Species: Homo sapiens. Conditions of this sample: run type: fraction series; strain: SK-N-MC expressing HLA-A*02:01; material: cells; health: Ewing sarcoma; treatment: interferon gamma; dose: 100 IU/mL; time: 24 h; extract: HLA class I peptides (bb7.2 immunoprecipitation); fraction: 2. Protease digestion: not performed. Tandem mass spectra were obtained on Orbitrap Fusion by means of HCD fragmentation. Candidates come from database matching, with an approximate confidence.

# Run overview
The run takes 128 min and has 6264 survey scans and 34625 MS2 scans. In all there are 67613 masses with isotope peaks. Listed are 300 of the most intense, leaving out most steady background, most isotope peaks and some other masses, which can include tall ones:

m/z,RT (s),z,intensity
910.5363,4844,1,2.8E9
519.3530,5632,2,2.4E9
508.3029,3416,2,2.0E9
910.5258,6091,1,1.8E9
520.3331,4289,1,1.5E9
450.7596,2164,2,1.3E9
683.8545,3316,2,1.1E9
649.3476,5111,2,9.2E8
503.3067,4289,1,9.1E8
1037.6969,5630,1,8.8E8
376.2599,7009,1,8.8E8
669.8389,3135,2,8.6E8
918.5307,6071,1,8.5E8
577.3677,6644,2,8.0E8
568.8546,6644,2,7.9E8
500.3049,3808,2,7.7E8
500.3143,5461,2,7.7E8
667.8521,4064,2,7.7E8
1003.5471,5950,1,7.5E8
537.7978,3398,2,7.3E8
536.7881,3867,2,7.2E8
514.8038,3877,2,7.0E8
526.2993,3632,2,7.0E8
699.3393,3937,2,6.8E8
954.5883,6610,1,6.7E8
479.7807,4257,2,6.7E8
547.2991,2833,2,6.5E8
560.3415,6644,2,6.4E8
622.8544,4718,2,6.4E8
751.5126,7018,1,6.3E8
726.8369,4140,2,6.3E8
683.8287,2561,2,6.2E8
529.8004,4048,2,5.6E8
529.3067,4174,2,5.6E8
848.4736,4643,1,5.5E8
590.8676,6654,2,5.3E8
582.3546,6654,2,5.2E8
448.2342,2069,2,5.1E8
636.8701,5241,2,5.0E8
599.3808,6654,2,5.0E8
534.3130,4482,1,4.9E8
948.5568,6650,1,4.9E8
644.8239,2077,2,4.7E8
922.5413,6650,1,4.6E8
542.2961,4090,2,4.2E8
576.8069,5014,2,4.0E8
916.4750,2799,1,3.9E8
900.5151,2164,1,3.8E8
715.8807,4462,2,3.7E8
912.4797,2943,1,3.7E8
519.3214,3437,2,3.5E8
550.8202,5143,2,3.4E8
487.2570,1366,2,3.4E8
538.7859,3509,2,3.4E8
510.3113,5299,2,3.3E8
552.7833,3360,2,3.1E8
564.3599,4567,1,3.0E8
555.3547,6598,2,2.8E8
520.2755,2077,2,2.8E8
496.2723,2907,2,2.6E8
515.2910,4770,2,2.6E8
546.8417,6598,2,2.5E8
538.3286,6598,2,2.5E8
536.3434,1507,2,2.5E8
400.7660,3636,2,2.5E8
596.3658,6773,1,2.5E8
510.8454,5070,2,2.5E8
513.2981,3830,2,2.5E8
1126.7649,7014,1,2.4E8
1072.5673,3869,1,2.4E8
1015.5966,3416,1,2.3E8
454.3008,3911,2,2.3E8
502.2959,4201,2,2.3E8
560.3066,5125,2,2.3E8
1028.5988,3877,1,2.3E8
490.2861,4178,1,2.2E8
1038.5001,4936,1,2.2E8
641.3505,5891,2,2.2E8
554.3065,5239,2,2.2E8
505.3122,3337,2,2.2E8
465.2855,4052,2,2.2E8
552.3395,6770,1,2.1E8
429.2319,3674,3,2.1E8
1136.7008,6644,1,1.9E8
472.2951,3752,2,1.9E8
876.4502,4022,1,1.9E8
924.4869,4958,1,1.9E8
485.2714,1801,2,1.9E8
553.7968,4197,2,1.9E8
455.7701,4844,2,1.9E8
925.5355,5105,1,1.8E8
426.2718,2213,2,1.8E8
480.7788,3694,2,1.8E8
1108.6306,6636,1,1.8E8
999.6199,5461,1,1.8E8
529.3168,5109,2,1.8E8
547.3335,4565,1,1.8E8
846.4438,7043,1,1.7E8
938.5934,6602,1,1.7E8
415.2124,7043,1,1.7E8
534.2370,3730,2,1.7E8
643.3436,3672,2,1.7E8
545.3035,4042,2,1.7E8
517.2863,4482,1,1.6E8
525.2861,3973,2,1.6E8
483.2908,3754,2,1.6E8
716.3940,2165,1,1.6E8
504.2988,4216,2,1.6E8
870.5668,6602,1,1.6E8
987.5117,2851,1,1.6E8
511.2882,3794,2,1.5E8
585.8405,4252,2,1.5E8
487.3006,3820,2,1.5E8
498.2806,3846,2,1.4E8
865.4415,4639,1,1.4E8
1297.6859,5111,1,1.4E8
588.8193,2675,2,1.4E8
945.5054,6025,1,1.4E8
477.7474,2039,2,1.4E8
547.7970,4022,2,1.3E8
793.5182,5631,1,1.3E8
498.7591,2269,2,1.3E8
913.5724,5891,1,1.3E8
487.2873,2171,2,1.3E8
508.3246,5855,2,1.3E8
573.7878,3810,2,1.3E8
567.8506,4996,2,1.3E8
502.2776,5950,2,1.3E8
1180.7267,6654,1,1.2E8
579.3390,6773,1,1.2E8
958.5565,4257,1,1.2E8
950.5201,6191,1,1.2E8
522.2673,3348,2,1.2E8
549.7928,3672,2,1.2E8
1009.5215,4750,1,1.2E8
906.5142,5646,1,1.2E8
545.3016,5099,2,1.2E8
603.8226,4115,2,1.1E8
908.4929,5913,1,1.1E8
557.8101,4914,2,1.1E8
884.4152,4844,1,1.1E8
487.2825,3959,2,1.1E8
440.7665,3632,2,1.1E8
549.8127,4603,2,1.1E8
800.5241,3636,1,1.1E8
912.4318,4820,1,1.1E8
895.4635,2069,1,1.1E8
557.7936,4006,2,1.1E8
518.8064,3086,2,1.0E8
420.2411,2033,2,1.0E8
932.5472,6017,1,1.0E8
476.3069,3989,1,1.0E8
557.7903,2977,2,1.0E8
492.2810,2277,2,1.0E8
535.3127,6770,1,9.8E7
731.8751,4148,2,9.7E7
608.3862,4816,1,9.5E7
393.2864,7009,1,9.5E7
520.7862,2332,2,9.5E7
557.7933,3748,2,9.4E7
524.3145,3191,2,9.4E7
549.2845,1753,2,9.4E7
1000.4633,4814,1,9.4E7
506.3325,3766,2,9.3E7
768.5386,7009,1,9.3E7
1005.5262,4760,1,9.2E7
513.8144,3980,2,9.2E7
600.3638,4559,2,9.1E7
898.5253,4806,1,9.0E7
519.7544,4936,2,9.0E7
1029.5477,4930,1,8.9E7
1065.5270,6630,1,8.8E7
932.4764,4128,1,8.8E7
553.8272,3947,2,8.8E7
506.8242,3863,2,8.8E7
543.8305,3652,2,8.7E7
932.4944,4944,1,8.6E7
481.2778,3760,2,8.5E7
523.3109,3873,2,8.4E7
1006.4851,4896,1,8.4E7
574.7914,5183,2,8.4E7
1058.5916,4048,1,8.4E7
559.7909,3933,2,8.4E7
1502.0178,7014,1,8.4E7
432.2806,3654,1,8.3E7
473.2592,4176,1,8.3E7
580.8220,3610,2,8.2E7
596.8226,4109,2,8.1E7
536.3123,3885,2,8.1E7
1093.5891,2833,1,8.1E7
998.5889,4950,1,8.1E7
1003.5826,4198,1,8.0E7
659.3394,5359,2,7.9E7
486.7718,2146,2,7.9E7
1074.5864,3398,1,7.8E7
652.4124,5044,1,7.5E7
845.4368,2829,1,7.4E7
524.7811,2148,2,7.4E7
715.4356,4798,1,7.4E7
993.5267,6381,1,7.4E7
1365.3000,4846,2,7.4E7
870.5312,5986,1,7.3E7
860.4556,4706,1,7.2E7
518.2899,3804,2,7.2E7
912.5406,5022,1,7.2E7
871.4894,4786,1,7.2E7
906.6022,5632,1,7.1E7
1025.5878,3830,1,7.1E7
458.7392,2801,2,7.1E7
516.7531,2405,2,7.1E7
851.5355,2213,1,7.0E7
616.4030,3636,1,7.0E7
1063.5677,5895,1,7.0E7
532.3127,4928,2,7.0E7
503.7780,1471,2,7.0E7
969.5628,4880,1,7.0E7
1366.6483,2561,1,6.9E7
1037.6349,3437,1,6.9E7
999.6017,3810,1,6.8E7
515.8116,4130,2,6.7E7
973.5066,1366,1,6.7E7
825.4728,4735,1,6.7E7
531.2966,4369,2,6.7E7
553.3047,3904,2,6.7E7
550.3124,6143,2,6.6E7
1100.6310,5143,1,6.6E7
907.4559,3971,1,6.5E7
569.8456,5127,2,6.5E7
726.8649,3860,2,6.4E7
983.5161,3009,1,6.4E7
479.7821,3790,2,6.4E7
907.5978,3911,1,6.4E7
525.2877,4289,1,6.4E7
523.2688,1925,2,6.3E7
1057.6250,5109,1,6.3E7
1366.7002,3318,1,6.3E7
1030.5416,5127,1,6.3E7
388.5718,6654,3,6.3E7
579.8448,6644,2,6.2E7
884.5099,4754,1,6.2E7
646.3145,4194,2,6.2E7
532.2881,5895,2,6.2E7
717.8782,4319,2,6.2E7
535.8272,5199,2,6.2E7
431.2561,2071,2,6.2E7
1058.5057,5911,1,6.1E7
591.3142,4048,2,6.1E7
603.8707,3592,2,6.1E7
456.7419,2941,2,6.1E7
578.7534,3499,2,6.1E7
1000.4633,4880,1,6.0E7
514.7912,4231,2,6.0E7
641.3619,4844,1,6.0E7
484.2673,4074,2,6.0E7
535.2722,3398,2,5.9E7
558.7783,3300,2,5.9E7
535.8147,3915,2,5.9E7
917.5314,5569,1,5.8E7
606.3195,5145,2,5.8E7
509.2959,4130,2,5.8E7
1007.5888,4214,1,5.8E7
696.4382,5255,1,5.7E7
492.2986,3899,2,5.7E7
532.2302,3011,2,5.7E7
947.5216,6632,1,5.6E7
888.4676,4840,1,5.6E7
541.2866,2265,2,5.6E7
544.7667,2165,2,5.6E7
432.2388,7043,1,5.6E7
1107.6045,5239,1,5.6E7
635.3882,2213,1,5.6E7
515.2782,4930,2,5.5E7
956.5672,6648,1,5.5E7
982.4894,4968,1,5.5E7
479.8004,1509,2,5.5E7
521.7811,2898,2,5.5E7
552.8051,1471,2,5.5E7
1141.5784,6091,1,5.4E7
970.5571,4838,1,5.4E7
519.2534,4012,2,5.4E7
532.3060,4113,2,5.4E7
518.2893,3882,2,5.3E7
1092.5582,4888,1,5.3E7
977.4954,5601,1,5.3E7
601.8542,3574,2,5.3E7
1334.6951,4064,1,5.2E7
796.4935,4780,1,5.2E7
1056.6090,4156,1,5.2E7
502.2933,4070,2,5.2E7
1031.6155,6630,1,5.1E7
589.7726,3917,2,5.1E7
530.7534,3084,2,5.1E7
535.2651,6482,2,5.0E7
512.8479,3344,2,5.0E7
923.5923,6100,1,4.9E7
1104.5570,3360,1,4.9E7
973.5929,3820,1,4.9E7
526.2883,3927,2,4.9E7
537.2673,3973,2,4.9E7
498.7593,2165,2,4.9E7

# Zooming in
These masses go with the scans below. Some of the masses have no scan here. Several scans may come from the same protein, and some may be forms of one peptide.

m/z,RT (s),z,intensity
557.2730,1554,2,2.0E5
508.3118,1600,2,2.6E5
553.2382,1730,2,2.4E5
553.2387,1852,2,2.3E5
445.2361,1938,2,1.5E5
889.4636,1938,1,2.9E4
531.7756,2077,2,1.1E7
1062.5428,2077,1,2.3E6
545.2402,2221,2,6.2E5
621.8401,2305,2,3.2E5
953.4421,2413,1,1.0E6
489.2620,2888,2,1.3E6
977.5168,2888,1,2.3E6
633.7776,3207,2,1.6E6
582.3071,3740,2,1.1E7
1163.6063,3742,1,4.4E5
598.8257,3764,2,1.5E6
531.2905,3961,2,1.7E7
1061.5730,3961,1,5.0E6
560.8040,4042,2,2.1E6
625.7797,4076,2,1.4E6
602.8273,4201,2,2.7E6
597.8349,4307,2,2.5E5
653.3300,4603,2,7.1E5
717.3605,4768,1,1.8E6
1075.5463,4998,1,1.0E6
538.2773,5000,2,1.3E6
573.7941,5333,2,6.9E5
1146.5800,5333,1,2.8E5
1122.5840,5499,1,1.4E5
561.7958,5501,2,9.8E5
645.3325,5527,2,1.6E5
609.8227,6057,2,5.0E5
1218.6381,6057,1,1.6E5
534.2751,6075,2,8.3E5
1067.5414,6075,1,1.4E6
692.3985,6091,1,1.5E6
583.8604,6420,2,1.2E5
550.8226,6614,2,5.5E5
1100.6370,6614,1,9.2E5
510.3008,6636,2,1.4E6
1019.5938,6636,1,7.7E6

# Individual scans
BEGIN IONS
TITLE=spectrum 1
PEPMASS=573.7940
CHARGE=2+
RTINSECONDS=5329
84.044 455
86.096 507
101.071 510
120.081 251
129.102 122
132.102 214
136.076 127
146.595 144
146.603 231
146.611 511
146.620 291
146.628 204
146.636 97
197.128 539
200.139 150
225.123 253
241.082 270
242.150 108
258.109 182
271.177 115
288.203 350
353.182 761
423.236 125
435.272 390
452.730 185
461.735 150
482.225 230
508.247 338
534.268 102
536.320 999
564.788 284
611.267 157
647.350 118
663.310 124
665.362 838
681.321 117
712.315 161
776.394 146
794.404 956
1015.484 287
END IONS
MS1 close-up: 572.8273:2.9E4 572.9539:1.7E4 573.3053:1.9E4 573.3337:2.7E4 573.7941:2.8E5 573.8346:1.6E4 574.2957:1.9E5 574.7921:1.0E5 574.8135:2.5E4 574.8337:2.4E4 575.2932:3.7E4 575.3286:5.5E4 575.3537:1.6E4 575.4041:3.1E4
Ion assignments: 132.102 -> y1+; 288.203 -> y2+; 435.272 -> y3+; 536.320 -> y4+; 665.362 -> y5+; 794.404 -> y6+; 461.735 -> y7++; 225.123 -> b2+; 353.182 -> b3+; 482.225 -> b4+; 611.267 -> b5+; 712.315 -> b6+; 1015.484 -> b8+; 508.247 -> b8++; 271.177 -> y2-NH3+; 647.350 -> y5-H2O+; 776.394 -> y6-H2O+; 452.730 -> y7-H2O++; 84.044 -> a1+; 197.128 -> a2+; 564.788 -> parent-H2O++; 242.150 -> internal LQ; 258.109 -> internal QE; 534.268 -> internal ETFR; 86.096 -> imm. L/I; 101.071 -> imm. Q; 120.081 -> imm. F
Suggested sequence: (pyro)-QLQEETFRL (confidence 99%)
Source protein: Protein Hook homolog 3 (HOOK3, Q86VS8)

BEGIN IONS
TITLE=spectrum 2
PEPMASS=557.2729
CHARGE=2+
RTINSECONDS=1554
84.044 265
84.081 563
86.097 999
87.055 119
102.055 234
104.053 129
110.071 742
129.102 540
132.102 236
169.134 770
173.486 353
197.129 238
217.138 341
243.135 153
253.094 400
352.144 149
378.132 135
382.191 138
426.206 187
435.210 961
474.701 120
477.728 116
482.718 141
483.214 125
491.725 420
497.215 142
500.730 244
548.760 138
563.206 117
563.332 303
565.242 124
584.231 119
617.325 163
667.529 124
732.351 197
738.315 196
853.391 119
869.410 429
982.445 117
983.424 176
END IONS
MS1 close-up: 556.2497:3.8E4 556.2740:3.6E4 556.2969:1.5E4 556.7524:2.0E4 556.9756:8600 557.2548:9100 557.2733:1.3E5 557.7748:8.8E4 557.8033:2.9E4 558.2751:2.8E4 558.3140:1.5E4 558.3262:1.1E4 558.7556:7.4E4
Ion assignments: 132.102 -> y1+; 617.325 -> y5+; 732.351 -> y6+; 869.410 -> y7+; 435.210 -> y7++; 500.730 -> y8++; 382.191 -> b3+; 497.215 -> b4+; 853.391 -> b7+; 982.445 -> b8+; 491.725 -> b8++; 243.135 -> y2-H2O+; 426.206 -> y7-H2O++; 983.424 -> y8-NH3+; 482.718 -> b8-H2O++; 483.214 -> b8-NH3++; 217.138 -> a2+; 548.760 -> parent-NH3++; 253.094 -> internal HD; 84.044 -> imm. E-H2O; 84.081 -> imm. K-NH3; 86.097 -> imm. L/I; 87.055 -> imm. N; 102.055 -> imm. E; 104.053 -> imm. M; 110.071 -> imm. H
Suggested sequence: LMHDKNNEI (confidence 99%)
Source protein: Kinesin-associated protein 3 (KIFAP3, Q92845)

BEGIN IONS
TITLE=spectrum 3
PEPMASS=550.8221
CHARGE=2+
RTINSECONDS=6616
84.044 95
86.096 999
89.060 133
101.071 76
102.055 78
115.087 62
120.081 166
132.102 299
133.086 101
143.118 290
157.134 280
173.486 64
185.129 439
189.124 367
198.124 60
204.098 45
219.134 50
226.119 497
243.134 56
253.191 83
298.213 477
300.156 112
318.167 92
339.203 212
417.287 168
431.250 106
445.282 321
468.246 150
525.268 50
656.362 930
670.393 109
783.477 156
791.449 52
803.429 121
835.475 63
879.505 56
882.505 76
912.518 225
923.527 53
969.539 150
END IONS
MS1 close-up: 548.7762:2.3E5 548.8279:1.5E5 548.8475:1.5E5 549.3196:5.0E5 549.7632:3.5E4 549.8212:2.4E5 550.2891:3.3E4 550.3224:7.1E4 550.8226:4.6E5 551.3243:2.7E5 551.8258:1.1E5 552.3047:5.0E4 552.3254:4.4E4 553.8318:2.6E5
Ion assignments: 132.102 -> y1+; 189.124 -> y2+; 318.167 -> y3+; 431.250 -> y4+; 656.362 -> y6+; 803.429 -> y7+; 185.129 -> b2+; 298.213 -> b3+; 445.282 -> b4+; 670.393 -> b6+; 783.477 -> b7+; 912.518 -> b8+; 969.539 -> b9+; 300.156 -> y3-H2O+; 157.134 -> a2+; 417.287 -> a4+; 198.124 -> internal PQ-CO; 226.119 -> internal PQ; 243.134 -> internal IE; 339.203 -> internal PQI; 468.246 -> internal PQIE; 525.268 -> internal PQIEG; 84.044 -> imm. E-H2O; 86.096 -> imm. L/I; 101.071 -> imm. Q; 102.055 -> imm. E; 120.081 -> imm. F
Suggested sequence: ALLFPQIEGI (confidence 99%)
Source protein: F-box only protein 22 (FBXO22, Q8NEZ5)

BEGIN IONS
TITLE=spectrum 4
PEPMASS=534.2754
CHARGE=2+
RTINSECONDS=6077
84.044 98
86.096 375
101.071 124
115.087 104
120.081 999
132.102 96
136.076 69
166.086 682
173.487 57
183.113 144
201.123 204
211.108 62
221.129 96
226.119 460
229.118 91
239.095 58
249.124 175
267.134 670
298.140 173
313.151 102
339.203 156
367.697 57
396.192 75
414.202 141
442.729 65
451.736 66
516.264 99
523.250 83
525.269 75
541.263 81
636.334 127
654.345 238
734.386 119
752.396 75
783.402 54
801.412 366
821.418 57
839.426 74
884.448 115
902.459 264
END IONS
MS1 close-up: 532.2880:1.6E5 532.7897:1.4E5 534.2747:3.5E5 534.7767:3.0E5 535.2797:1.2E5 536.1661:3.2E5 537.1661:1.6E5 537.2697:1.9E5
Ion assignments: 166.086 -> y1+; 267.134 -> y2+; 414.202 -> y3+; 752.396 -> y6+; 839.426 -> y7+; 229.118 -> b2+; 541.263 -> b5+; 654.345 -> b6+; 801.412 -> b7+; 902.459 -> b8+; 249.124 -> y2-H2O+; 396.192 -> y3-H2O+; 734.386 -> y6-H2O+; 821.418 -> y7-H2O+; 211.108 -> b2-H2O+; 298.140 -> b3-H2O+; 523.250 -> b5-H2O+; 636.334 -> b6-H2O+; 783.402 -> b7-H2O+; 884.448 -> b8-H2O+; 201.123 -> a2+; 525.269 -> parent-H2O++; 226.119 -> internal PQ; 313.151 -> internal SPQ; 339.203 -> internal PQL; 84.044 -> imm. E-H2O; 86.096 -> imm. L/I; 101.071 -> imm. Q; 120.081 -> imm. F
Suggested sequence: EVSPQLFTF (confidence 99%)
Source protein: Kinesin-like protein KIF2A (KIF2A, O00139)

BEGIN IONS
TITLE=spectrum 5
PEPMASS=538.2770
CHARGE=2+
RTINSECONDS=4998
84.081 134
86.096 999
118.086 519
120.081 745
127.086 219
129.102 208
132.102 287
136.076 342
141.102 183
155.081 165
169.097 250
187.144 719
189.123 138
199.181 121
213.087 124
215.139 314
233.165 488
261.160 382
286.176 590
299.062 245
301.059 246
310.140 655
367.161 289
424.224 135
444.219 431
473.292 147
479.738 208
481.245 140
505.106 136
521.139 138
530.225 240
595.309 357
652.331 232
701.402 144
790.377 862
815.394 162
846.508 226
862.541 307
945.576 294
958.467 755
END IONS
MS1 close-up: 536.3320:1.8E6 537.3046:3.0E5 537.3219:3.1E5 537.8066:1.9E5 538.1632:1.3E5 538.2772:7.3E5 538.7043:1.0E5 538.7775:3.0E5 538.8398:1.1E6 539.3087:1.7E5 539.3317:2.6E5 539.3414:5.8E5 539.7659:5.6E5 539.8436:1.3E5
Ion assignments: 118.086 -> y1+; 189.123 -> y2+; 286.176 -> y3+; 595.309 -> y6+; 652.331 -> y7+; 815.394 -> y8+; 261.160 -> b2+; 424.224 -> b3+; 481.245 -> b4+; 790.377 -> b7+; 958.467 -> b9+; 233.165 -> a2+; 127.086 -> internal GP-CO; 141.102 -> internal PA-CO; 155.081 -> internal GP; 169.097 -> internal PA; 213.087 -> internal PD; 310.140 -> internal PPD; 367.161 -> internal GPPD; 86.096 -> imm. L/I; 120.081 -> imm. F; 136.076 -> imm. Y
Suggested sequence: FLYGPPDPAV (confidence 99%)
Source protein: Interferon regulatory factor 7 (IRF7, Q92985)

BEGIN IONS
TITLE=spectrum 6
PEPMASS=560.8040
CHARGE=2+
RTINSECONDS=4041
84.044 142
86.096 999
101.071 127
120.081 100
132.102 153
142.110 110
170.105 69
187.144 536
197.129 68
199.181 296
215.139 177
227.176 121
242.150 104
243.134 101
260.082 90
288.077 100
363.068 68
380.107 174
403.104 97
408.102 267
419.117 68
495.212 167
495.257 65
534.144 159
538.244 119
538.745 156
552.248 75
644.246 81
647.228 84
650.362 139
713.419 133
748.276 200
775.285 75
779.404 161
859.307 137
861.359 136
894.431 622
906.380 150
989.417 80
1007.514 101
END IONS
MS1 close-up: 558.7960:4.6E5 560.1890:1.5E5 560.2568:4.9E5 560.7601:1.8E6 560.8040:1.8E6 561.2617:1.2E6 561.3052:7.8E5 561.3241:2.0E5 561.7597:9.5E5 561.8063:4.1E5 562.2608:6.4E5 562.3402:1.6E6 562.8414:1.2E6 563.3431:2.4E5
Ion assignments: 132.102 -> y1+; 650.362 -> y5+; 779.404 -> y6+; 894.431 -> y7+; 1007.514 -> y8+; 227.176 -> b2+; 495.257 -> b8++; 199.181 -> a2+; 84.044 -> imm. E-H2O; 86.096 -> imm. L/I; 101.071 -> imm. Q; 120.081 -> imm. F
Suggested sequence: LLDESQRFL (confidence 99%)
Source protein: Zinc finger protein 551 (ZNF551, Q7Z340)

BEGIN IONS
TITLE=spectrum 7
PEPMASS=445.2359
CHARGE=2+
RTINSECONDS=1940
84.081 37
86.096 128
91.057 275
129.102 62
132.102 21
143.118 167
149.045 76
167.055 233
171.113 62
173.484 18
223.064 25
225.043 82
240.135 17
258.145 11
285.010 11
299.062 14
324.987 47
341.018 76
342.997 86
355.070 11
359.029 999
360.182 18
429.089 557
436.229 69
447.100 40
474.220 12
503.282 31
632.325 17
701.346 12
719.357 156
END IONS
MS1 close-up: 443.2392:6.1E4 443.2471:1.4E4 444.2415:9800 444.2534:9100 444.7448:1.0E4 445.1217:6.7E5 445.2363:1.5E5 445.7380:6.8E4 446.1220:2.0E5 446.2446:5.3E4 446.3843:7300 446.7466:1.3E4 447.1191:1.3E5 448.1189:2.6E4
Ion assignments: 132.102 -> y1+; 503.282 -> y5+; 632.325 -> y6+; 719.357 -> y7+; 360.182 -> y7++; 171.113 -> b2+; 258.145 -> b3+; 701.346 -> b7+; 240.135 -> b3-H2O+; 143.118 -> a2+; 436.229 -> parent-H2O++; 474.220 -> internal SEKE; 84.081 -> imm. K-NH3; 86.096 -> imm. L/I
Suggested sequence: GLSEKEGGL (confidence 99%)
Source protein: Interferon-induced protein 44 (IFI44, Q8TCB0)

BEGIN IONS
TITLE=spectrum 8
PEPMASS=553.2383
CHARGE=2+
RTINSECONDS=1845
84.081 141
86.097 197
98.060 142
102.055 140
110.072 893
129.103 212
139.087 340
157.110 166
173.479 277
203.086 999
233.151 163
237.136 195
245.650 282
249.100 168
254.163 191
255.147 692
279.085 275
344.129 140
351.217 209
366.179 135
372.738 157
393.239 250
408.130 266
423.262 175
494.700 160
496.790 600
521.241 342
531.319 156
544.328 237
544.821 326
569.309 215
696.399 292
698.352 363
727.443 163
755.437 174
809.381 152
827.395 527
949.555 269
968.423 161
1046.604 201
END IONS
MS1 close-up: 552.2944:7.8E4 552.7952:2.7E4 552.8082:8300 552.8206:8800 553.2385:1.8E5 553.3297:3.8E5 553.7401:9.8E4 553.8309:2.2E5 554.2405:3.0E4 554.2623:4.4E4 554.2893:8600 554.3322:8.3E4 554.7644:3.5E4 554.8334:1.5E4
Ion assignments: 255.147 -> y2+; 569.309 -> y5+; 698.352 -> y6+; 827.395 -> y7+; 279.085 -> b2+; 408.130 -> b3+; 494.700 -> b8++; 237.136 -> y2-H2O+; 366.179 -> y3-NH3+; 809.381 -> y7-H2O+; 344.129 -> b3-CH4SO+; 521.241 -> parent-CH4SO++; 102.055 -> imm. E; 110.072 -> imm. H
Suggested sequence: M(ox)MEESVQHV (confidence 60%); else MM(ox)EESVQHV (confidence 40%)
These differ only in where the modification sits.
Source protein: Protein Hook homolog 3 (HOOK3, Q86VS8)

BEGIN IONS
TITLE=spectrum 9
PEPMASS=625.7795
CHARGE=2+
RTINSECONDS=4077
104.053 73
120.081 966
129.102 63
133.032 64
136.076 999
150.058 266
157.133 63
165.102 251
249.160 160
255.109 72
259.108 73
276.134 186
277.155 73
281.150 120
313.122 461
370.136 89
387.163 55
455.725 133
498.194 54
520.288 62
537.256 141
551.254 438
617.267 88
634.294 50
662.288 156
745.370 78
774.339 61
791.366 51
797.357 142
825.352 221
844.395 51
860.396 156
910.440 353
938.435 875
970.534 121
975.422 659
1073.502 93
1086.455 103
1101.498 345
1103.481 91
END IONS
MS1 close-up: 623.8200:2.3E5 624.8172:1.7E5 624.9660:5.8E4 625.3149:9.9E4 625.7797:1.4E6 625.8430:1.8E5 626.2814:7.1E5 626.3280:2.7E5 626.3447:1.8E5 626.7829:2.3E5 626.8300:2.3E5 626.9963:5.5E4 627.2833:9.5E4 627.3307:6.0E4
Ion assignments: 150.058 -> y1+; 313.122 -> y2+; 745.370 -> y5+; 860.396 -> y6+; 975.422 -> y7+; 1103.481 -> y8+; 276.134 -> b2+; 662.288 -> b5+; 825.352 -> b6+; 938.435 -> b7+; 1101.498 -> b8+; 551.254 -> b8++; 1086.455 -> y8-NH3+; 259.108 -> b2-NH3+; 634.294 -> a5+; 797.357 -> a6+; 910.440 -> a7+; 1073.502 -> a8+; 617.267 -> parent-NH3++; 249.160 -> internal YL-CO; 277.155 -> internal YL; 387.163 -> internal DDR; 104.053 -> imm. M; 120.081 -> imm. F; 136.076 -> imm. Y
Suggested sequence: FQDDRYLYM (confidence 99%)
Source protein: Rho-associated protein kinase 2 (ROCK2, O75116) (or a close relative)

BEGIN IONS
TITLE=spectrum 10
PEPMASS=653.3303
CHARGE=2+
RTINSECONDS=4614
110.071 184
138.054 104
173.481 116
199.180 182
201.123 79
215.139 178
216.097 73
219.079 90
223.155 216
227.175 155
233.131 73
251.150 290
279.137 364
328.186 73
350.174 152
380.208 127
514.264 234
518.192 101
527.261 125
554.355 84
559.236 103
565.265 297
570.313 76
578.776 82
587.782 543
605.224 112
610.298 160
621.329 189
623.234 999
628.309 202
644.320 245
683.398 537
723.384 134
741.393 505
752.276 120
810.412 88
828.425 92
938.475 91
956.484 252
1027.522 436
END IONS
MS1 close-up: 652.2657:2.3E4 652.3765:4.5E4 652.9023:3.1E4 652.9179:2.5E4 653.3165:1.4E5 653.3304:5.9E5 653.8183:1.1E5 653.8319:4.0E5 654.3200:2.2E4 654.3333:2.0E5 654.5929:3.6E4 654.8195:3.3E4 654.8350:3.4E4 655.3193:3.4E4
Ion assignments: 279.137 -> y2+; 350.174 -> y3+; 565.265 -> y5+; 251.150 -> b2+; 527.261 -> b4+; 628.309 -> b5+; 741.393 -> b6+; 828.425 -> b7+; 956.484 -> b8+; 1027.522 -> b9+; 514.264 -> b9++; 587.782 -> b10++; 215.139 -> y2-CH4SO+; 380.208 -> b3-H2O+; 610.298 -> b5-H2O+; 723.384 -> b6-H2O+; 810.412 -> b7-H2O+; 938.475 -> b8-H2O+; 578.776 -> b10-H2O++; 223.155 -> a2+; 621.329 -> parent-CH4SO++; 644.320 -> parent-H2O++; 201.123 -> internal IS; 216.097 -> internal SQ; 219.079 -> internal AM(ox); 110.071 -> imm. H
Suggested sequence: HLFETISQAM(ox)L (confidence 99%)
Source protein: Proteasome subunit beta type-3 (PSMB3, P49720)
Another precursor seems to contribute: ILVDLEPGTM(ox)DS (2+), giving 227.175 -> b2+; 554.355 -> b5+; 623.234 -> y6+; 683.398 -> b6+; 752.276 -> y7+

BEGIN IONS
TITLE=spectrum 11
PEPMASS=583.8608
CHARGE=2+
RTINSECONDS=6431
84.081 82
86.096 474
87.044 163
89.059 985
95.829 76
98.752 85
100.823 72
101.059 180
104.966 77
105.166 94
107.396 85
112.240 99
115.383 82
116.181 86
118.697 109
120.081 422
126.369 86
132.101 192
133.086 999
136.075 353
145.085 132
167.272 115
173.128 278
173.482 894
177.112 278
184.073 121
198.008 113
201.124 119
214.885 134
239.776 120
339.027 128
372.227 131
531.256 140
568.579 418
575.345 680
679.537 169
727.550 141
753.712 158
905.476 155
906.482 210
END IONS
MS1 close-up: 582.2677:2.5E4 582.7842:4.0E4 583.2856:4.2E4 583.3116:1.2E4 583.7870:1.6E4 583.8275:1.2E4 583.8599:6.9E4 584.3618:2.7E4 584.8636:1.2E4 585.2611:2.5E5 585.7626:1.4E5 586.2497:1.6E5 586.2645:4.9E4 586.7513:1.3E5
Ion assignments: -
Suggested sequence: unassigned

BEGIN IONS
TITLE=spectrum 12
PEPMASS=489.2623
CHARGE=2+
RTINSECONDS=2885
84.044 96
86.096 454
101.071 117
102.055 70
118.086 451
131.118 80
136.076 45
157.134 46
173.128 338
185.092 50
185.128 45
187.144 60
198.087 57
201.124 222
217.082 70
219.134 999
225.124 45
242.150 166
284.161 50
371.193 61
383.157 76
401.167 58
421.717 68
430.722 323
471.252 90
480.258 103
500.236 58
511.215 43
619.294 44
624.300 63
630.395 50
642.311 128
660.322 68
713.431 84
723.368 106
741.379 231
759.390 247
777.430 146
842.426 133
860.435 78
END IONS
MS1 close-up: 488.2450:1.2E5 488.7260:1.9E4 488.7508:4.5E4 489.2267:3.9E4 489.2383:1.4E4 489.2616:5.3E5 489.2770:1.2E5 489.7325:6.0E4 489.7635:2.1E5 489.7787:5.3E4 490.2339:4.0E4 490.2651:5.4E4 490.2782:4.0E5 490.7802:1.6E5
Ion assignments: 118.086 -> y1+; 219.134 -> y2+; 242.150 -> b2+; 660.322 -> b6+; 759.390 -> b7+; 860.435 -> b8+; 201.124 -> y2-H2O+; 225.124 -> b2-NH3+; 642.311 -> b6-H2O+; 741.379 -> b7-H2O+; 842.426 -> b8-H2O+; 480.258 -> parent-H2O++; 217.082 -> internal SE; 84.044 -> imm. E-H2O; 86.096 -> imm. L/I; 101.071 -> imm. Q; 102.055 -> imm. E
Suggested sequence: IQSETTVTV (confidence 99%)
Source protein: Hemicentin-1 (HMCN1, Q96RW7)

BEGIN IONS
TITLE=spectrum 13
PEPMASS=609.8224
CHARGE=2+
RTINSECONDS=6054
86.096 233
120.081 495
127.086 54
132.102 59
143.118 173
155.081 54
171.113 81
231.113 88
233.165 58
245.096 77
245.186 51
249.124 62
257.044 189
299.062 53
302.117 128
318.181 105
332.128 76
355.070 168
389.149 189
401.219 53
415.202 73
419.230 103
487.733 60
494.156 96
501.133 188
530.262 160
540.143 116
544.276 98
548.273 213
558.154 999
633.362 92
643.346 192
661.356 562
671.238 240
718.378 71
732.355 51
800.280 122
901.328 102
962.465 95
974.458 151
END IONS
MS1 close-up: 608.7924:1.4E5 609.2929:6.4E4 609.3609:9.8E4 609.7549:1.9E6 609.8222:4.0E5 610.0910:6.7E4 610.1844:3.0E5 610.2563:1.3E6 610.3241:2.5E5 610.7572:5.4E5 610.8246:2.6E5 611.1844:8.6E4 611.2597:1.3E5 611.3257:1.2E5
Ion assignments: 132.102 -> y1+; 245.186 -> y2+; 732.355 -> b6+; 974.458 -> b8+; 233.165 -> a2+; 86.096 -> imm. L/I; 120.081 -> imm. F
Suggested sequence: FLNEDLNQLI (confidence 90%)
Source protein: Nucleolar complex protein 3 homolog (NOC3L, Q8WTT2)

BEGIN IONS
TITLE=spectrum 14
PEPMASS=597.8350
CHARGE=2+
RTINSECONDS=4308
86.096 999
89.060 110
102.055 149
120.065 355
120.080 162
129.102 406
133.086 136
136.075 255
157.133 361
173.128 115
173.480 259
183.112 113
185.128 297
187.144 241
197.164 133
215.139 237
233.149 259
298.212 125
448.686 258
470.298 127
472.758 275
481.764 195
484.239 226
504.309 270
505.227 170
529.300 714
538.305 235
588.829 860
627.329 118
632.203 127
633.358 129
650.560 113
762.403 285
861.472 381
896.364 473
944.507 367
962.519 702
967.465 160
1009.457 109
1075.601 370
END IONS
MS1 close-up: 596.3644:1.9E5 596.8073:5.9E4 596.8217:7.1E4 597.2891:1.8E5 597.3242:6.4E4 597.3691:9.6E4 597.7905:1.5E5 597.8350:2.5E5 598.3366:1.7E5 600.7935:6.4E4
Ion assignments: 120.065 -> y1+; 233.149 -> y2+; 470.298 -> b4+; 633.358 -> b5+; 762.403 -> b6+; 861.472 -> b7+; 962.519 -> b8+; 481.764 -> b8++; 1075.601 -> b9+; 538.305 -> b9++; 102.055 -> y1-H2O+; 215.139 -> y2-H2O+; 944.507 -> b8-H2O+; 472.758 -> b8-H2O++; 529.300 -> b9-H2O++; 588.829 -> parent-H2O++; 86.096 -> imm. L/I; 136.075 -> imm. Y
Suggested sequence: KILDYEVTLT (confidence 99%)
Source protein: Interleukin-6 receptor subunit beta (IL6ST, P40189)

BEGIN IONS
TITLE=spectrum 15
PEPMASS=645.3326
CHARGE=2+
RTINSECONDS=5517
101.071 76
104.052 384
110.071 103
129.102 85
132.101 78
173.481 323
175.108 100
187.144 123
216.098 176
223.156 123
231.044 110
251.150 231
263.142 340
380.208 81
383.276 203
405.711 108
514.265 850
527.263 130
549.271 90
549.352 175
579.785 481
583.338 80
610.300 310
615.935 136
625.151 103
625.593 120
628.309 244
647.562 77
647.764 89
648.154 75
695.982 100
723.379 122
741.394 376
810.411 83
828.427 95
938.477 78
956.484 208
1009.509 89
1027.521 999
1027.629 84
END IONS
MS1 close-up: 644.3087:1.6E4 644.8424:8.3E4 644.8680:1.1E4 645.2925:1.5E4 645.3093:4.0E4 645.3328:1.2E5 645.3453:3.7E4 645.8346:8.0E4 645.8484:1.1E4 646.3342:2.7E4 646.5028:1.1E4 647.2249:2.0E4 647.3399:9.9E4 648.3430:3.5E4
Relative to scan 10, this peptide measures about 16.00 Da lighter. Shared peaks include that scan's b2+, b4+, b5+, b6+, b7+, b8+, b9+ and b9++. Moved by the same mass, divided by the ion's charge: scan 10's b10++ to 579.785, y2+ to 263.142, y5+ to 549.271.
Ion assignments: 132.101 -> y1+; 263.142 -> y2+; 549.271 -> y5+; 251.150 -> b2+; 527.263 -> b4+; 628.309 -> b5+; 741.394 -> b6+; 828.427 -> b7+; 956.484 -> b8+; 1027.521 -> b9+; 514.265 -> b9++; 579.785 -> b10++; 380.208 -> b3-H2O+; 610.300 -> b5-H2O+; 723.379 -> b6-H2O+; 810.411 -> b7-H2O+; 405.711 -> b7-H2O++; 938.477 -> b8-H2O+; 1009.509 -> b9-H2O+; 223.156 -> a2+; 216.098 -> internal SQ; 101.071 -> imm. Q; 104.052 -> imm. M; 110.071 -> imm. H
Suggested sequence: HLFETISQAML (confidence 99%)
Source protein: Proteasome subunit beta type-3 (PSMB3, P49720)

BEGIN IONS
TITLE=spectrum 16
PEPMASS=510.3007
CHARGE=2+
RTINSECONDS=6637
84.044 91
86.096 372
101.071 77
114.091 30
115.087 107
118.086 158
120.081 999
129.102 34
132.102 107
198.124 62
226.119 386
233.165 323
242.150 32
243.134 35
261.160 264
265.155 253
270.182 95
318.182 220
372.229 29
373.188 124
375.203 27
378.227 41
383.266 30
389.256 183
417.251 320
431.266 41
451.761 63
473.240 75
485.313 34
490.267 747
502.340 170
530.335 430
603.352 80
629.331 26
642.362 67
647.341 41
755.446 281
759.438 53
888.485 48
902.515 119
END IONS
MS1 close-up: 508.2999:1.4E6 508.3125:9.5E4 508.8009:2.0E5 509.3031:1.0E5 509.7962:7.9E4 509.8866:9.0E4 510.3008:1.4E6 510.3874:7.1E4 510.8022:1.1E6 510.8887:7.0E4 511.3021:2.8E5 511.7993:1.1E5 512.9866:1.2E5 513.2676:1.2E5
Ion assignments: 118.086 -> y1+; 265.155 -> y2+; 490.267 -> y4+; 603.352 -> y5+; 759.438 -> y7+; 261.160 -> b2+; 318.182 -> b3+; 417.251 -> b4+; 530.335 -> b5+; 755.446 -> b7+; 902.515 -> b8+; 375.203 -> y3-H2O+; 473.240 -> y4-NH3+; 233.165 -> a2+; 389.256 -> a4+; 502.340 -> a5+; 198.124 -> internal PQ-CO; 226.119 -> internal PQ; 270.182 -> internal LGV; 373.188 -> internal PQF; 383.266 -> internal LGVI; 84.044 -> imm. Q-NH3; 86.096 -> imm. L/I; 101.071 -> imm. Q; 120.081 -> imm. F
Suggested sequence: FLGVIPQFV (confidence 99%)
Source protein: Sideroflexin-4 (SFXN4, Q6P4A7)

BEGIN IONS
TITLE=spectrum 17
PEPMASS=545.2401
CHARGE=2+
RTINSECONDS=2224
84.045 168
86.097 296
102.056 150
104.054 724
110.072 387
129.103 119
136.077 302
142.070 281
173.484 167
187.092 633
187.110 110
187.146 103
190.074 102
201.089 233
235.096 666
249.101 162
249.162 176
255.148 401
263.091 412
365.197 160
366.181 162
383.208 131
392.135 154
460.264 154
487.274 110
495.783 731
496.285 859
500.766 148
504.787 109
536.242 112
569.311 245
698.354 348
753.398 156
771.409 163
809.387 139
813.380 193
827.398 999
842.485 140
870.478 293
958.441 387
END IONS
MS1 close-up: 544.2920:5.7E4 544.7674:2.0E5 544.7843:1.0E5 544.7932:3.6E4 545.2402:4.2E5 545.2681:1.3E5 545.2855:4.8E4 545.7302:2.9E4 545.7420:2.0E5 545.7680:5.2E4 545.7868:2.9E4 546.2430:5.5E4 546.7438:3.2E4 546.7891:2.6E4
Ion assignments: 255.148 -> y2+; 383.208 -> y3+; 569.311 -> y5+; 698.354 -> y6+; 827.398 -> y7+; 958.441 -> y8+; 263.091 -> b2+; 392.135 -> b3+; 365.197 -> y3-H2O+; 366.181 -> y3-NH3+; 809.387 -> y7-H2O+; 235.096 -> a2+; 536.242 -> parent-H2O++; 187.110 -> internal SV; 84.045 -> imm. E-H2O; 102.056 -> imm. E; 104.054 -> imm. M; 110.072 -> imm. H
Suggested sequence: MMEESVQHV (confidence 99%)
Source protein: Protein Hook homolog 3 (HOOK3, Q86VS8)

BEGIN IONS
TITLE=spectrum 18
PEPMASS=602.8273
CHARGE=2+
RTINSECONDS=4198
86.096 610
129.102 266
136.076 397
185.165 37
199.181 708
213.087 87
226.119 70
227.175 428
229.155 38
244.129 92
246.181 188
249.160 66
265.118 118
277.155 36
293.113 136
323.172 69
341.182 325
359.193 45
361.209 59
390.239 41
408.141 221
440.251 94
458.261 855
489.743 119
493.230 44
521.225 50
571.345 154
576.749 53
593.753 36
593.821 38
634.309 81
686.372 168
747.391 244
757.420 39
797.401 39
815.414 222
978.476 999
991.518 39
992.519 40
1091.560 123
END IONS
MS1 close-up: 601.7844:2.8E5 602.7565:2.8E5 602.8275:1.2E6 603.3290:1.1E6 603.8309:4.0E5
Ion assignments: 246.181 -> y2+; 361.209 -> y3+; 458.261 -> y4+; 571.345 -> y5+; 686.372 -> y6+; 815.414 -> y7+; 978.476 -> y8+; 489.743 -> y8++; 1091.560 -> y9+; 227.175 -> b2+; 390.239 -> b3+; 634.309 -> b5+; 747.391 -> b6+; 229.155 -> y2-NH3+; 440.251 -> y4-H2O+; 797.401 -> y7-H2O+; 199.181 -> a2+; 593.821 -> parent-H2O++; 213.087 -> internal PD; 244.129 -> internal DK; 249.160 -> internal LY-CO; 265.118 -> internal YE-CO; 277.155 -> internal LY; 293.113 -> internal YE; 341.182 -> internal PDK; 408.141 -> internal YED; 521.225 -> internal LYED; 86.096 -> imm. L/I; 136.076 -> imm. Y
Suggested sequence: LLYEDIPDKV (confidence 99%)
Source protein: Kinesin-associated protein 3 (KIFAP3, Q92845)

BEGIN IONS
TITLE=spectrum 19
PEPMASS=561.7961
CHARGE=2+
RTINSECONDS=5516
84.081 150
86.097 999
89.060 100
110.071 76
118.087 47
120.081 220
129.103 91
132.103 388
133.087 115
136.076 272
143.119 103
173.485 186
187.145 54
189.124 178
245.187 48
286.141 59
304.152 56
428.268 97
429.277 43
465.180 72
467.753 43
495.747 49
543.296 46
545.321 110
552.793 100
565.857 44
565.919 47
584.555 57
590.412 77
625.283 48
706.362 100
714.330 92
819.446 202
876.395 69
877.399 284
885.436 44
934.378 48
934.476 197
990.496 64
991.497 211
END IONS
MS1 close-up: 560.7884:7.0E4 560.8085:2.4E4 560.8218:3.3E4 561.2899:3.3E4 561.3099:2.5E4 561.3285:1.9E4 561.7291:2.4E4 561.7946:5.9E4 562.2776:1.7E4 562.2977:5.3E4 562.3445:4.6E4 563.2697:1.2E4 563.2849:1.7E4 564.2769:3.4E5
Ion assignments: 132.103 -> y1+; 189.124 -> y2+; 304.152 -> y3+; 428.268 -> b3+; 543.296 -> b4+; 706.362 -> b5+; 819.446 -> b6+; 934.476 -> b7+; 991.497 -> b8+; 286.141 -> y3-H2O+; 552.793 -> parent-H2O++; 465.180 -> internal WDY; 84.081 -> imm. K-NH3; 86.097 -> imm. L/I; 136.076 -> imm. Y
Suggested sequence: KLWDYIDGI (confidence 99%)
Source protein: WD repeat-containing protein 75 (WDR75, Q8IWA0)

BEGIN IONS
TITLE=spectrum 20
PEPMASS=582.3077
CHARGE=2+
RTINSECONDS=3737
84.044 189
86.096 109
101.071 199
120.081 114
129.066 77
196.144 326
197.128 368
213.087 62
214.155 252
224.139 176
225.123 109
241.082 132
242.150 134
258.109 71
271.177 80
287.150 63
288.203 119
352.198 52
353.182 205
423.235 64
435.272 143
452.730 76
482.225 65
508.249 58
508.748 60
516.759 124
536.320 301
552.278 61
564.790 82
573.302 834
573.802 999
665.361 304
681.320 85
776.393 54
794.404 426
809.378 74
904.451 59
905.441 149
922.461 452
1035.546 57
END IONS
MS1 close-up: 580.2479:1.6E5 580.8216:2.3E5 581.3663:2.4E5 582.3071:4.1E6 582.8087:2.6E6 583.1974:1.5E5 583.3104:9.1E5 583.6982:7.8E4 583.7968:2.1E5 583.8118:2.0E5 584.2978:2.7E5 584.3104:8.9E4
Against scan 1, this peptide measures about 17.03 Da heavier. The peaks in common include that scan's y2+, y3+, y4+, y5+ and y6+. Moved by the same mass, divided by the ion's charge: scan 1's b2+ to 242.150, b8++ to 516.759.
Ion assignments: 288.203 -> y2+; 435.272 -> y3+; 536.320 -> y4+; 665.361 -> y5+; 794.404 -> y6+; 922.461 -> y7+; 1035.546 -> y8+; 242.150 -> b2+; 516.759 -> b8++; 271.177 -> y2-NH3+; 776.393 -> y6-H2O+; 904.451 -> y7-H2O+; 905.441 -> y7-NH3+; 452.730 -> y7-H2O++; 224.139 -> b2-H2O+; 225.123 -> b2-NH3+; 352.198 -> b3-H2O+; 353.182 -> b3-NH3+; 482.225 -> b4-NH3+; 508.249 -> b8-NH3++; 101.071 -> a1+; 214.155 -> a2+; 573.302 -> parent-H2O++; 258.109 -> internal QE; 84.044 -> imm. E-H2O; 86.096 -> imm. L/I; 120.081 -> imm. F; 508.748 -> b8-NH3++ iso1; 573.802 -> parent-H2O++ iso1
Suggested sequence: QLQEETFRL (confidence 99%)
Source protein: Protein Hook homolog 3 (HOOK3, Q86VS8)

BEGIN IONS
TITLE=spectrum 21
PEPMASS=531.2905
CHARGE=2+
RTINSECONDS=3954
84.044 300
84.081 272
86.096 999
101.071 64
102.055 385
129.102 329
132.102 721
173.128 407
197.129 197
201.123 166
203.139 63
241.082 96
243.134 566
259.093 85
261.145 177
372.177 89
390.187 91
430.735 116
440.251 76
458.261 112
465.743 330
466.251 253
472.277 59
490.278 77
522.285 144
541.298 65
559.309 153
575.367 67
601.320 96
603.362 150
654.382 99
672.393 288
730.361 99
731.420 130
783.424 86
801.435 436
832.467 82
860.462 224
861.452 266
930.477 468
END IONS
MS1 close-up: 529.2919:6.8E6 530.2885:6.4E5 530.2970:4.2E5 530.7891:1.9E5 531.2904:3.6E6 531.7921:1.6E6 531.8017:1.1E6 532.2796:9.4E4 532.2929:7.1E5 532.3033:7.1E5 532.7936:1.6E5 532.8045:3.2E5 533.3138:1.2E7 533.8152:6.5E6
Ion assignments: 132.102 -> y1+; 261.145 -> y2+; 390.187 -> y3+; 861.452 -> y7+; 201.123 -> b2+; 458.261 -> b4+; 559.309 -> b5+; 672.393 -> b6+; 801.435 -> b7+; 930.477 -> b8+; 465.743 -> b8++; 243.134 -> y2-H2O+; 372.177 -> y3-H2O+; 440.251 -> b4-H2O+; 541.298 -> b5-H2O+; 654.382 -> b6-H2O+; 783.424 -> b7-H2O+; 173.128 -> a2+; 522.285 -> parent-H2O++; 241.082 -> internal EE-H2O; 259.093 -> internal EE; 472.277 -> internal LKET; 84.044 -> imm. E-H2O; 84.081 -> imm. K-NH3; 86.096 -> imm. L/I; 102.055 -> imm. E
Suggested sequence: SLKETIEEL (confidence 99%)
Source protein: Protein Hook homolog 3 (HOOK3, Q86VS8)

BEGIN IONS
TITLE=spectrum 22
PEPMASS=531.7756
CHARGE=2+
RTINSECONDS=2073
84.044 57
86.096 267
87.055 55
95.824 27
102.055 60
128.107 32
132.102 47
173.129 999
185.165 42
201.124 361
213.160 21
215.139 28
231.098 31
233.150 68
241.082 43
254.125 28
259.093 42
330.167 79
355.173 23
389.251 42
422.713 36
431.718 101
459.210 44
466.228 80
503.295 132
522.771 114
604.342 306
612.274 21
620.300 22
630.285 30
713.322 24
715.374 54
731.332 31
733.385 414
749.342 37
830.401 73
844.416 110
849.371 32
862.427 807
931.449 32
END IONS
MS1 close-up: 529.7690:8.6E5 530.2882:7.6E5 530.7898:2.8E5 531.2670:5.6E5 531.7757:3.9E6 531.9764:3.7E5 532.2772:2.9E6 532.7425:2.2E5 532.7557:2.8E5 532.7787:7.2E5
Ion assignments: 132.102 -> y1+; 233.150 -> y2+; 389.251 -> y3+; 503.295 -> y4+; 604.342 -> y5+; 733.385 -> y6+; 862.427 -> y7+; 431.718 -> y7++; 201.124 -> b2+; 330.167 -> b3+; 459.210 -> b4+; 830.401 -> b7+; 931.449 -> b8+; 466.228 -> b8++; 215.139 -> y2-H2O+; 715.374 -> y6-H2O+; 844.416 -> y7-H2O+; 422.713 -> y7-H2O++; 173.129 -> a2+; 522.771 -> parent-H2O++; 231.098 -> internal ET; 241.082 -> internal EE-H2O; 259.093 -> internal EE; 84.044 -> imm. E-H2O; 86.096 -> imm. L/I; 87.055 -> imm. N; 102.055 -> imm. E
Suggested sequence: SLEETNRTL (confidence 99%)
Source protein: Rho-associated protein kinase 2 (ROCK2, O75116)

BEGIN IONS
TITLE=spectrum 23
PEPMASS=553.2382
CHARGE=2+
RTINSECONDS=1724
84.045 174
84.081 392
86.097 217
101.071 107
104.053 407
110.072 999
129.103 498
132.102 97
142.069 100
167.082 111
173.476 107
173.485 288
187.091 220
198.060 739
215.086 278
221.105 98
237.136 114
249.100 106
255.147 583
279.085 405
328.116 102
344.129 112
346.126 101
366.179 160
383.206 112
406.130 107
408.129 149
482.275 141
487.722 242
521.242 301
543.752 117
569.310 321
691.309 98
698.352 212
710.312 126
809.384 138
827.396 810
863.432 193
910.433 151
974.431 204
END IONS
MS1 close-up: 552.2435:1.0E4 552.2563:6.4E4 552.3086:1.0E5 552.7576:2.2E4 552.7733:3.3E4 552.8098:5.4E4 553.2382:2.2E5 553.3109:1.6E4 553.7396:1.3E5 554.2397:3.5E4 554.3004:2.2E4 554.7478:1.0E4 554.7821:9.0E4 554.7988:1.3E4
Relative to scan 17, this peptide measures about 16.00 Da heavier. Recurring here: scan 17's y2+, y3+, y5+, y6+ and y7+. Moved by the same mass: that scan's b2+ to 279.085, b3+ to 408.129, y8+ to 974.431.
Ion assignments: 255.147 -> y2+; 383.206 -> y3+; 482.275 -> y4+; 569.310 -> y5+; 698.352 -> y6+; 827.396 -> y7+; 974.431 -> y8+; 487.722 -> y8++; 279.085 -> b2+; 408.129 -> b3+; 237.136 -> y2-H2O+; 366.179 -> y3-NH3+; 809.384 -> y7-H2O+; 910.433 -> y8-CH4SO+; 215.086 -> b2-CH4SO+; 344.129 -> b3-CH4SO+; 521.242 -> parent-CH4SO++; 328.116 -> internal EES-H2O; 346.126 -> internal EES; 406.130 -> internal M(ox)EE; 84.045 -> imm. E-H2O; 101.071 -> imm. Q; 104.053 -> imm. M; 110.072 -> imm. H
Suggested sequence: MM(ox)EESVQHV (confidence 95%)
Source protein: Protein Hook homolog 3 (HOOK3, Q86VS8)

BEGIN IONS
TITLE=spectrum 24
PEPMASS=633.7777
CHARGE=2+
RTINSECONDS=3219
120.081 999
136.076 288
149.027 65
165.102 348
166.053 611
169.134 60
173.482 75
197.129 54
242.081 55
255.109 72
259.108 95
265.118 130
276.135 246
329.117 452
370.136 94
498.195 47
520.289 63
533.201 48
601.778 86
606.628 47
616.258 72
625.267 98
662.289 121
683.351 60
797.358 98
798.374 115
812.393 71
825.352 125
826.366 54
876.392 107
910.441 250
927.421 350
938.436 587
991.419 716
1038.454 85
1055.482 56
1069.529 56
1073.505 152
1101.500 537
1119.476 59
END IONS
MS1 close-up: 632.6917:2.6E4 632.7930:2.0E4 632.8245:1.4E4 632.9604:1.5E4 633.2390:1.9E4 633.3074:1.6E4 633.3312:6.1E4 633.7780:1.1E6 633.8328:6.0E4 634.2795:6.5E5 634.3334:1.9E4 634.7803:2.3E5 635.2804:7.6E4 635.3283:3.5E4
Relative to scan 9, this peptide measures about 16.00 Da heavier. Shared peaks include scan 9's b2+, b5+, b6+, b7+ and b8+. Moved by the same mass: that scan's y1+ to 166.053, y2+ to 329.117, y6+ to 876.392, y7+ to 991.419, y8+ to 1119.476.
Ion assignments: 166.053 -> y1+; 329.117 -> y2+; 876.392 -> y6+; 991.419 -> y7+; 1119.476 -> y8+; 276.135 -> b2+; 662.289 -> b5+; 825.352 -> b6+; 938.436 -> b7+; 1101.500 -> b8+; 265.118 -> y2-CH4SO+; 812.393 -> y6-CH4SO+; 927.421 -> y7-CH4SO+; 1055.482 -> y8-CH4SO+; 259.108 -> b2-NH3+; 797.358 -> a6+; 910.441 -> a7+; 1073.505 -> a8+; 601.778 -> parent-CH4SO++; 625.267 -> parent-NH3++; 120.081 -> imm. F; 136.076 -> imm. Y
Suggested sequence: FQDDRYLYM(ox) (confidence 99%)
Source protein: Rho-associated protein kinase 2 (ROCK2, O75116) (or a close relative)

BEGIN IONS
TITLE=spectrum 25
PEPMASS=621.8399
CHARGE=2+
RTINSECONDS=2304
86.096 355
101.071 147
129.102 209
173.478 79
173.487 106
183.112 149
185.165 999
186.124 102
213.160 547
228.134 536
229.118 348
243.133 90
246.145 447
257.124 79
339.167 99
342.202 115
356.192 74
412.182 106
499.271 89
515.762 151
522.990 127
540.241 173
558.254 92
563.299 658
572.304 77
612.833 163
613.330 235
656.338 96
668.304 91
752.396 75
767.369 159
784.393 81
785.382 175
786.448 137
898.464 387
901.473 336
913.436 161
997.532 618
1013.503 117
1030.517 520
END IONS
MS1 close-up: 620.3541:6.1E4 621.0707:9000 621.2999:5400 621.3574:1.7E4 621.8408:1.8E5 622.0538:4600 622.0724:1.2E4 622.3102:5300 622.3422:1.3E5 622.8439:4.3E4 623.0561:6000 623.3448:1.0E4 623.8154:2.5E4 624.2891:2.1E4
Ion assignments: 246.145 -> y2+; 786.448 -> y7+; 901.473 -> y8+; 1030.517 -> y9+; 515.762 -> y9++; 572.304 -> y10++; 213.160 -> b2+; 342.202 -> b3+; 898.464 -> b8+; 997.532 -> b9+; 499.271 -> b9++; 563.299 -> b10++; 228.134 -> y2-H2O+; 229.118 -> y2-NH3+; 752.396 -> b7-H2O+; 185.165 -> a2+; 612.833 -> parent-H2O++; 613.330 -> parent-NH3++; 186.124 -> internal GK; 243.133 -> internal LE; 257.124 -> internal QQ; 356.192 -> internal QQV; 86.096 -> imm. L/I; 101.071 -> imm. Q
Suggested sequence: VLEDGKQQVQV (confidence 99%)
Source protein: Kinesin-like protein KIF2A (KIF2A, O00139) (or a close relative)

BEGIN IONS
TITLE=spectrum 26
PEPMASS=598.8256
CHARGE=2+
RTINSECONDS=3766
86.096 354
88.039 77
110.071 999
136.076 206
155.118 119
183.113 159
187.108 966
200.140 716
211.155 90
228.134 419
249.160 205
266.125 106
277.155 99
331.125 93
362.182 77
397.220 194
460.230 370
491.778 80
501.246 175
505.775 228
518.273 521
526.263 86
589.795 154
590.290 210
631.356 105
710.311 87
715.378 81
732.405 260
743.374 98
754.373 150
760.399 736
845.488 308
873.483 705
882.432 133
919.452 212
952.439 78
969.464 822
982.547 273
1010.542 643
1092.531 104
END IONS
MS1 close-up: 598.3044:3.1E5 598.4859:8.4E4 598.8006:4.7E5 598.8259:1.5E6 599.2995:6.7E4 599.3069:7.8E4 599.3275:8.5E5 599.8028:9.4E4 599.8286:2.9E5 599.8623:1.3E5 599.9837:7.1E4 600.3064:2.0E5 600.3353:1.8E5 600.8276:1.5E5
Ion assignments: 187.108 -> y2+; 518.273 -> b4+; 631.356 -> b5+; 760.399 -> b6+; 873.483 -> b7+; 1010.542 -> b8+; 505.775 -> b8++; 501.246 -> b4-NH3+; 743.374 -> b6-NH3+; 732.405 -> a6+; 845.488 -> a7+; 982.547 -> a8+; 86.096 -> imm. L/I; 88.039 -> imm. D; 110.071 -> imm. H
Suggested sequence: RVFDLELHPA (confidence 99%)
Source protein: Procollagen C-endopeptidase enhancer 1 (PCOLCE, Q15113)
Another precursor seems to contribute: NLSQDLEHQL (2+), giving 228.134 -> b2+; 397.220 -> y3+; 526.263 -> y4+; 754.373 -> y6+; 882.432 -> y7+; 969.464 -> y8+

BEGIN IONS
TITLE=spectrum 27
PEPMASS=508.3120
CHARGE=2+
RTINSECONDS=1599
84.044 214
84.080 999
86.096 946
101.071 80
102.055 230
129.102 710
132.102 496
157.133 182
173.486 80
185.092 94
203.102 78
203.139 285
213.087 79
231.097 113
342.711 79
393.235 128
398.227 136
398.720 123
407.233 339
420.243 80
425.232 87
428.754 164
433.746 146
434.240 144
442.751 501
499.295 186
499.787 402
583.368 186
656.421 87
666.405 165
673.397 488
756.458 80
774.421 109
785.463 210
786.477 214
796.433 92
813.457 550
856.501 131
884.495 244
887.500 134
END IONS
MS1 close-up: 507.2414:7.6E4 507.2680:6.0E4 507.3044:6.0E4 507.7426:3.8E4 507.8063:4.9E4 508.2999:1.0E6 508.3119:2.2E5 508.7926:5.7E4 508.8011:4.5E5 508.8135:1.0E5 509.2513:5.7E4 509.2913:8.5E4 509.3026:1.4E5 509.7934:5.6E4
Ion assignments: 132.102 -> y1+; 673.397 -> y6+; 774.421 -> y7+; 756.458 -> b7+; 84.044 -> imm. Q-NH3; 84.080 -> imm. K-NH3; 86.096 -> imm. L/I; 101.071 -> imm. Q
Suggested sequence: KLTPTSKQL (confidence 70%); else KLSLNSLQL (confidence 5%); else KLQDKATVL (confidence 5%)
The evidence is split between these peptides.
Source protein: WD repeat-containing protein 75 (WDR75, Q8IWA0), if the peptide is right

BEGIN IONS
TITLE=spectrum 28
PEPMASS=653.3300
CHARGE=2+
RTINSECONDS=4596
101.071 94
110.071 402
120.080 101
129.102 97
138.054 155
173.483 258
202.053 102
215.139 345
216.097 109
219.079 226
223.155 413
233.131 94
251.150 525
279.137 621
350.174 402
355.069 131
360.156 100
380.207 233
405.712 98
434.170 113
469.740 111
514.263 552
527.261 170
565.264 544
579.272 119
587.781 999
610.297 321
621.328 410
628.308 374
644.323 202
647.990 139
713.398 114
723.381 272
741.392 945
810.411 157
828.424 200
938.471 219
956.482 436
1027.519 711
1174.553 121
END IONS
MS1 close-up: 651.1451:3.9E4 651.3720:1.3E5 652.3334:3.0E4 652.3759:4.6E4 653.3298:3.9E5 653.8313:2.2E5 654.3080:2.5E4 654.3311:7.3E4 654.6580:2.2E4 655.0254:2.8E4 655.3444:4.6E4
Same precursor as scan 10 and at about the same time. Shared peaks include scan 10's b7+, b8+, b9+, b9++, b10++, y2+, y3+ and y5+.
Ion assignments: 279.137 -> y2+; 350.174 -> y3+; 565.264 -> y5+; 251.150 -> b2+; 527.261 -> b4+; 628.308 -> b5+; 741.392 -> b6+; 828.424 -> b7+; 956.482 -> b8+; 1027.519 -> b9+; 514.263 -> b9++; 1174.553 -> b10+; 587.781 -> b10++; 215.139 -> y2-CH4SO+; 380.207 -> b3-H2O+; 610.297 -> b5-H2O+; 723.381 -> b6-H2O+; 810.411 -> b7-H2O+; 405.712 -> b7-H2O++; 938.471 -> b8-H2O+; 469.740 -> b8-H2O++; 579.272 -> b10-NH3++; 223.155 -> a2+; 713.398 -> a6+; 621.328 -> parent-CH4SO++; 644.323 -> parent-H2O++; 216.097 -> internal SQ; 219.079 -> internal AM(ox); 434.170 -> internal SQAM(ox); 101.071 -> imm. Q; 110.071 -> imm. H; 120.080 -> imm. F
Suggested sequence: HLFETISQAM(ox)L (confidence 99%)
Source protein: Proteasome subunit beta type-3 (PSMB3, P49720)

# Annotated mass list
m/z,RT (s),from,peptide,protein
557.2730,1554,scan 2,LMHDKNNEI,KIFAP3
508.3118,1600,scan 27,KLTPTSKQL (uncertain),"WDR75, if the peptide is right"
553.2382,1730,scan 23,MM(ox)EESVQHV,HOOK3
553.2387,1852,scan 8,M(ox)MEESVQHV (site uncertain),HOOK3
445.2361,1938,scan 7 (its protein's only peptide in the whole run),GLSEKEGGL,IFI44 (rests on one peptide)
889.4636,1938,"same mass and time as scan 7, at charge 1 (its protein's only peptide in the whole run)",GLSEKEGGL,IFI44 (rests on one peptide)
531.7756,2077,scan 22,SLEETNRTL,ROCK2
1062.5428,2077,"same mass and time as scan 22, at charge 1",SLEETNRTL,ROCK2
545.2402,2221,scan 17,MMEESVQHV,HOOK3
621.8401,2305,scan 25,VLEDGKQQVQV,KIF2A (or a close relative)
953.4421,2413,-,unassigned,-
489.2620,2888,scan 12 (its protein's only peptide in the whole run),IQSETTVTV,HMCN1 (rests on one peptide)
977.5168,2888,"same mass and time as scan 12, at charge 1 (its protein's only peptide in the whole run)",IQSETTVTV,HMCN1 (rests on one peptide)
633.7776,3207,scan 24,FQDDRYLYM(ox),ROCK2 (or a close relative)
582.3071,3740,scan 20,QLQEETFRL,HOOK3
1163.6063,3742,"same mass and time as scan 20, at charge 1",QLQEETFRL,HOOK3
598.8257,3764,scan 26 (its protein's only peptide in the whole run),RVFDLELHPA,PCOLCE (rests on one peptide)
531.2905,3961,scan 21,SLKETIEEL,HOOK3
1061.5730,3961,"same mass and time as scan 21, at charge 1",SLKETIEEL,HOOK3
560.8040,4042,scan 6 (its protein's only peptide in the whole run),LLDESQRFL,ZNF551 (rests on one peptide)
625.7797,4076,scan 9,FQDDRYLYM,ROCK2 (or a close relative)
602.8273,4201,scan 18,LLYEDIPDKV,KIFAP3
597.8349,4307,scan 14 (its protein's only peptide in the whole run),KILDYEVTLT,IL6ST (rests on one peptide)
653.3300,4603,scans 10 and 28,HLFETISQAM(ox)L,PSMB3
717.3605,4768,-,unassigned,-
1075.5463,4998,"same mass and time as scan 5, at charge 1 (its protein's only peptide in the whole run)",FLYGPPDPAV,IRF7 (rests on one peptide)
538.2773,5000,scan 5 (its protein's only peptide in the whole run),FLYGPPDPAV,IRF7 (rests on one peptide)
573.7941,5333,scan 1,(pyro)-QLQEETFRL,HOOK3
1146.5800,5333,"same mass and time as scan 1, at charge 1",(pyro)-QLQEETFRL,HOOK3
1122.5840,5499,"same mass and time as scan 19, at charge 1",KLWDYIDGI,WDR75
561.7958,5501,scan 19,KLWDYIDGI,WDR75
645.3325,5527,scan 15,HLFETISQAML,PSMB3
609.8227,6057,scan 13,FLNEDLNQLI,NOC3L
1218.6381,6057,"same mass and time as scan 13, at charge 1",FLNEDLNQLI,NOC3L
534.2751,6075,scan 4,EVSPQLFTF,KIF2A
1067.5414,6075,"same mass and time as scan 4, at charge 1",EVSPQLFTF,KIF2A
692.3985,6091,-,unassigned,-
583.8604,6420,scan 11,unassigned,-
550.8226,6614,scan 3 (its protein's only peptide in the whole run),ALLFPQIEGI,FBXO22 (rests on one peptide)
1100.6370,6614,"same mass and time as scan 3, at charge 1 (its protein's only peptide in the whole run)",ALLFPQIEGI,FBXO22 (rests on one peptide)
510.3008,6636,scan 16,FLGVIPQFV,SFXN4
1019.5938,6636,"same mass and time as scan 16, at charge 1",FLGVIPQFV,SFXN4

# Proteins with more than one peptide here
- Scans 1, 8, 17, 20, 21 and 23: 3 peptides of Protein Hook homolog 3 (HOOK3, Q86VS8). These scans cover residues 141-149, 253-261 and 419-427 of its 718 residues.
- Scans 2 and 18: 2 peptides of Kinesin-associated protein 3 (KIFAP3, Q92845). These scans cover residues 141-150 and 641-649 of its 792 residues.
- Scans 4 and 25: 2 peptides of Kinesin-like protein KIF2A (KIF2A, O00139). These scans cover residues 386-396 and 602-610 of its 706 residues. 1 of the peptides could also come from a close relative.
- Scans 9, 22 and 24: 2 peptides of Rho-associated protein kinase 2 (ROCK2, O75116). These scans cover residues 159-167 and 970-978 of its 1388 residues. 1 of the peptides could also come from a close relative.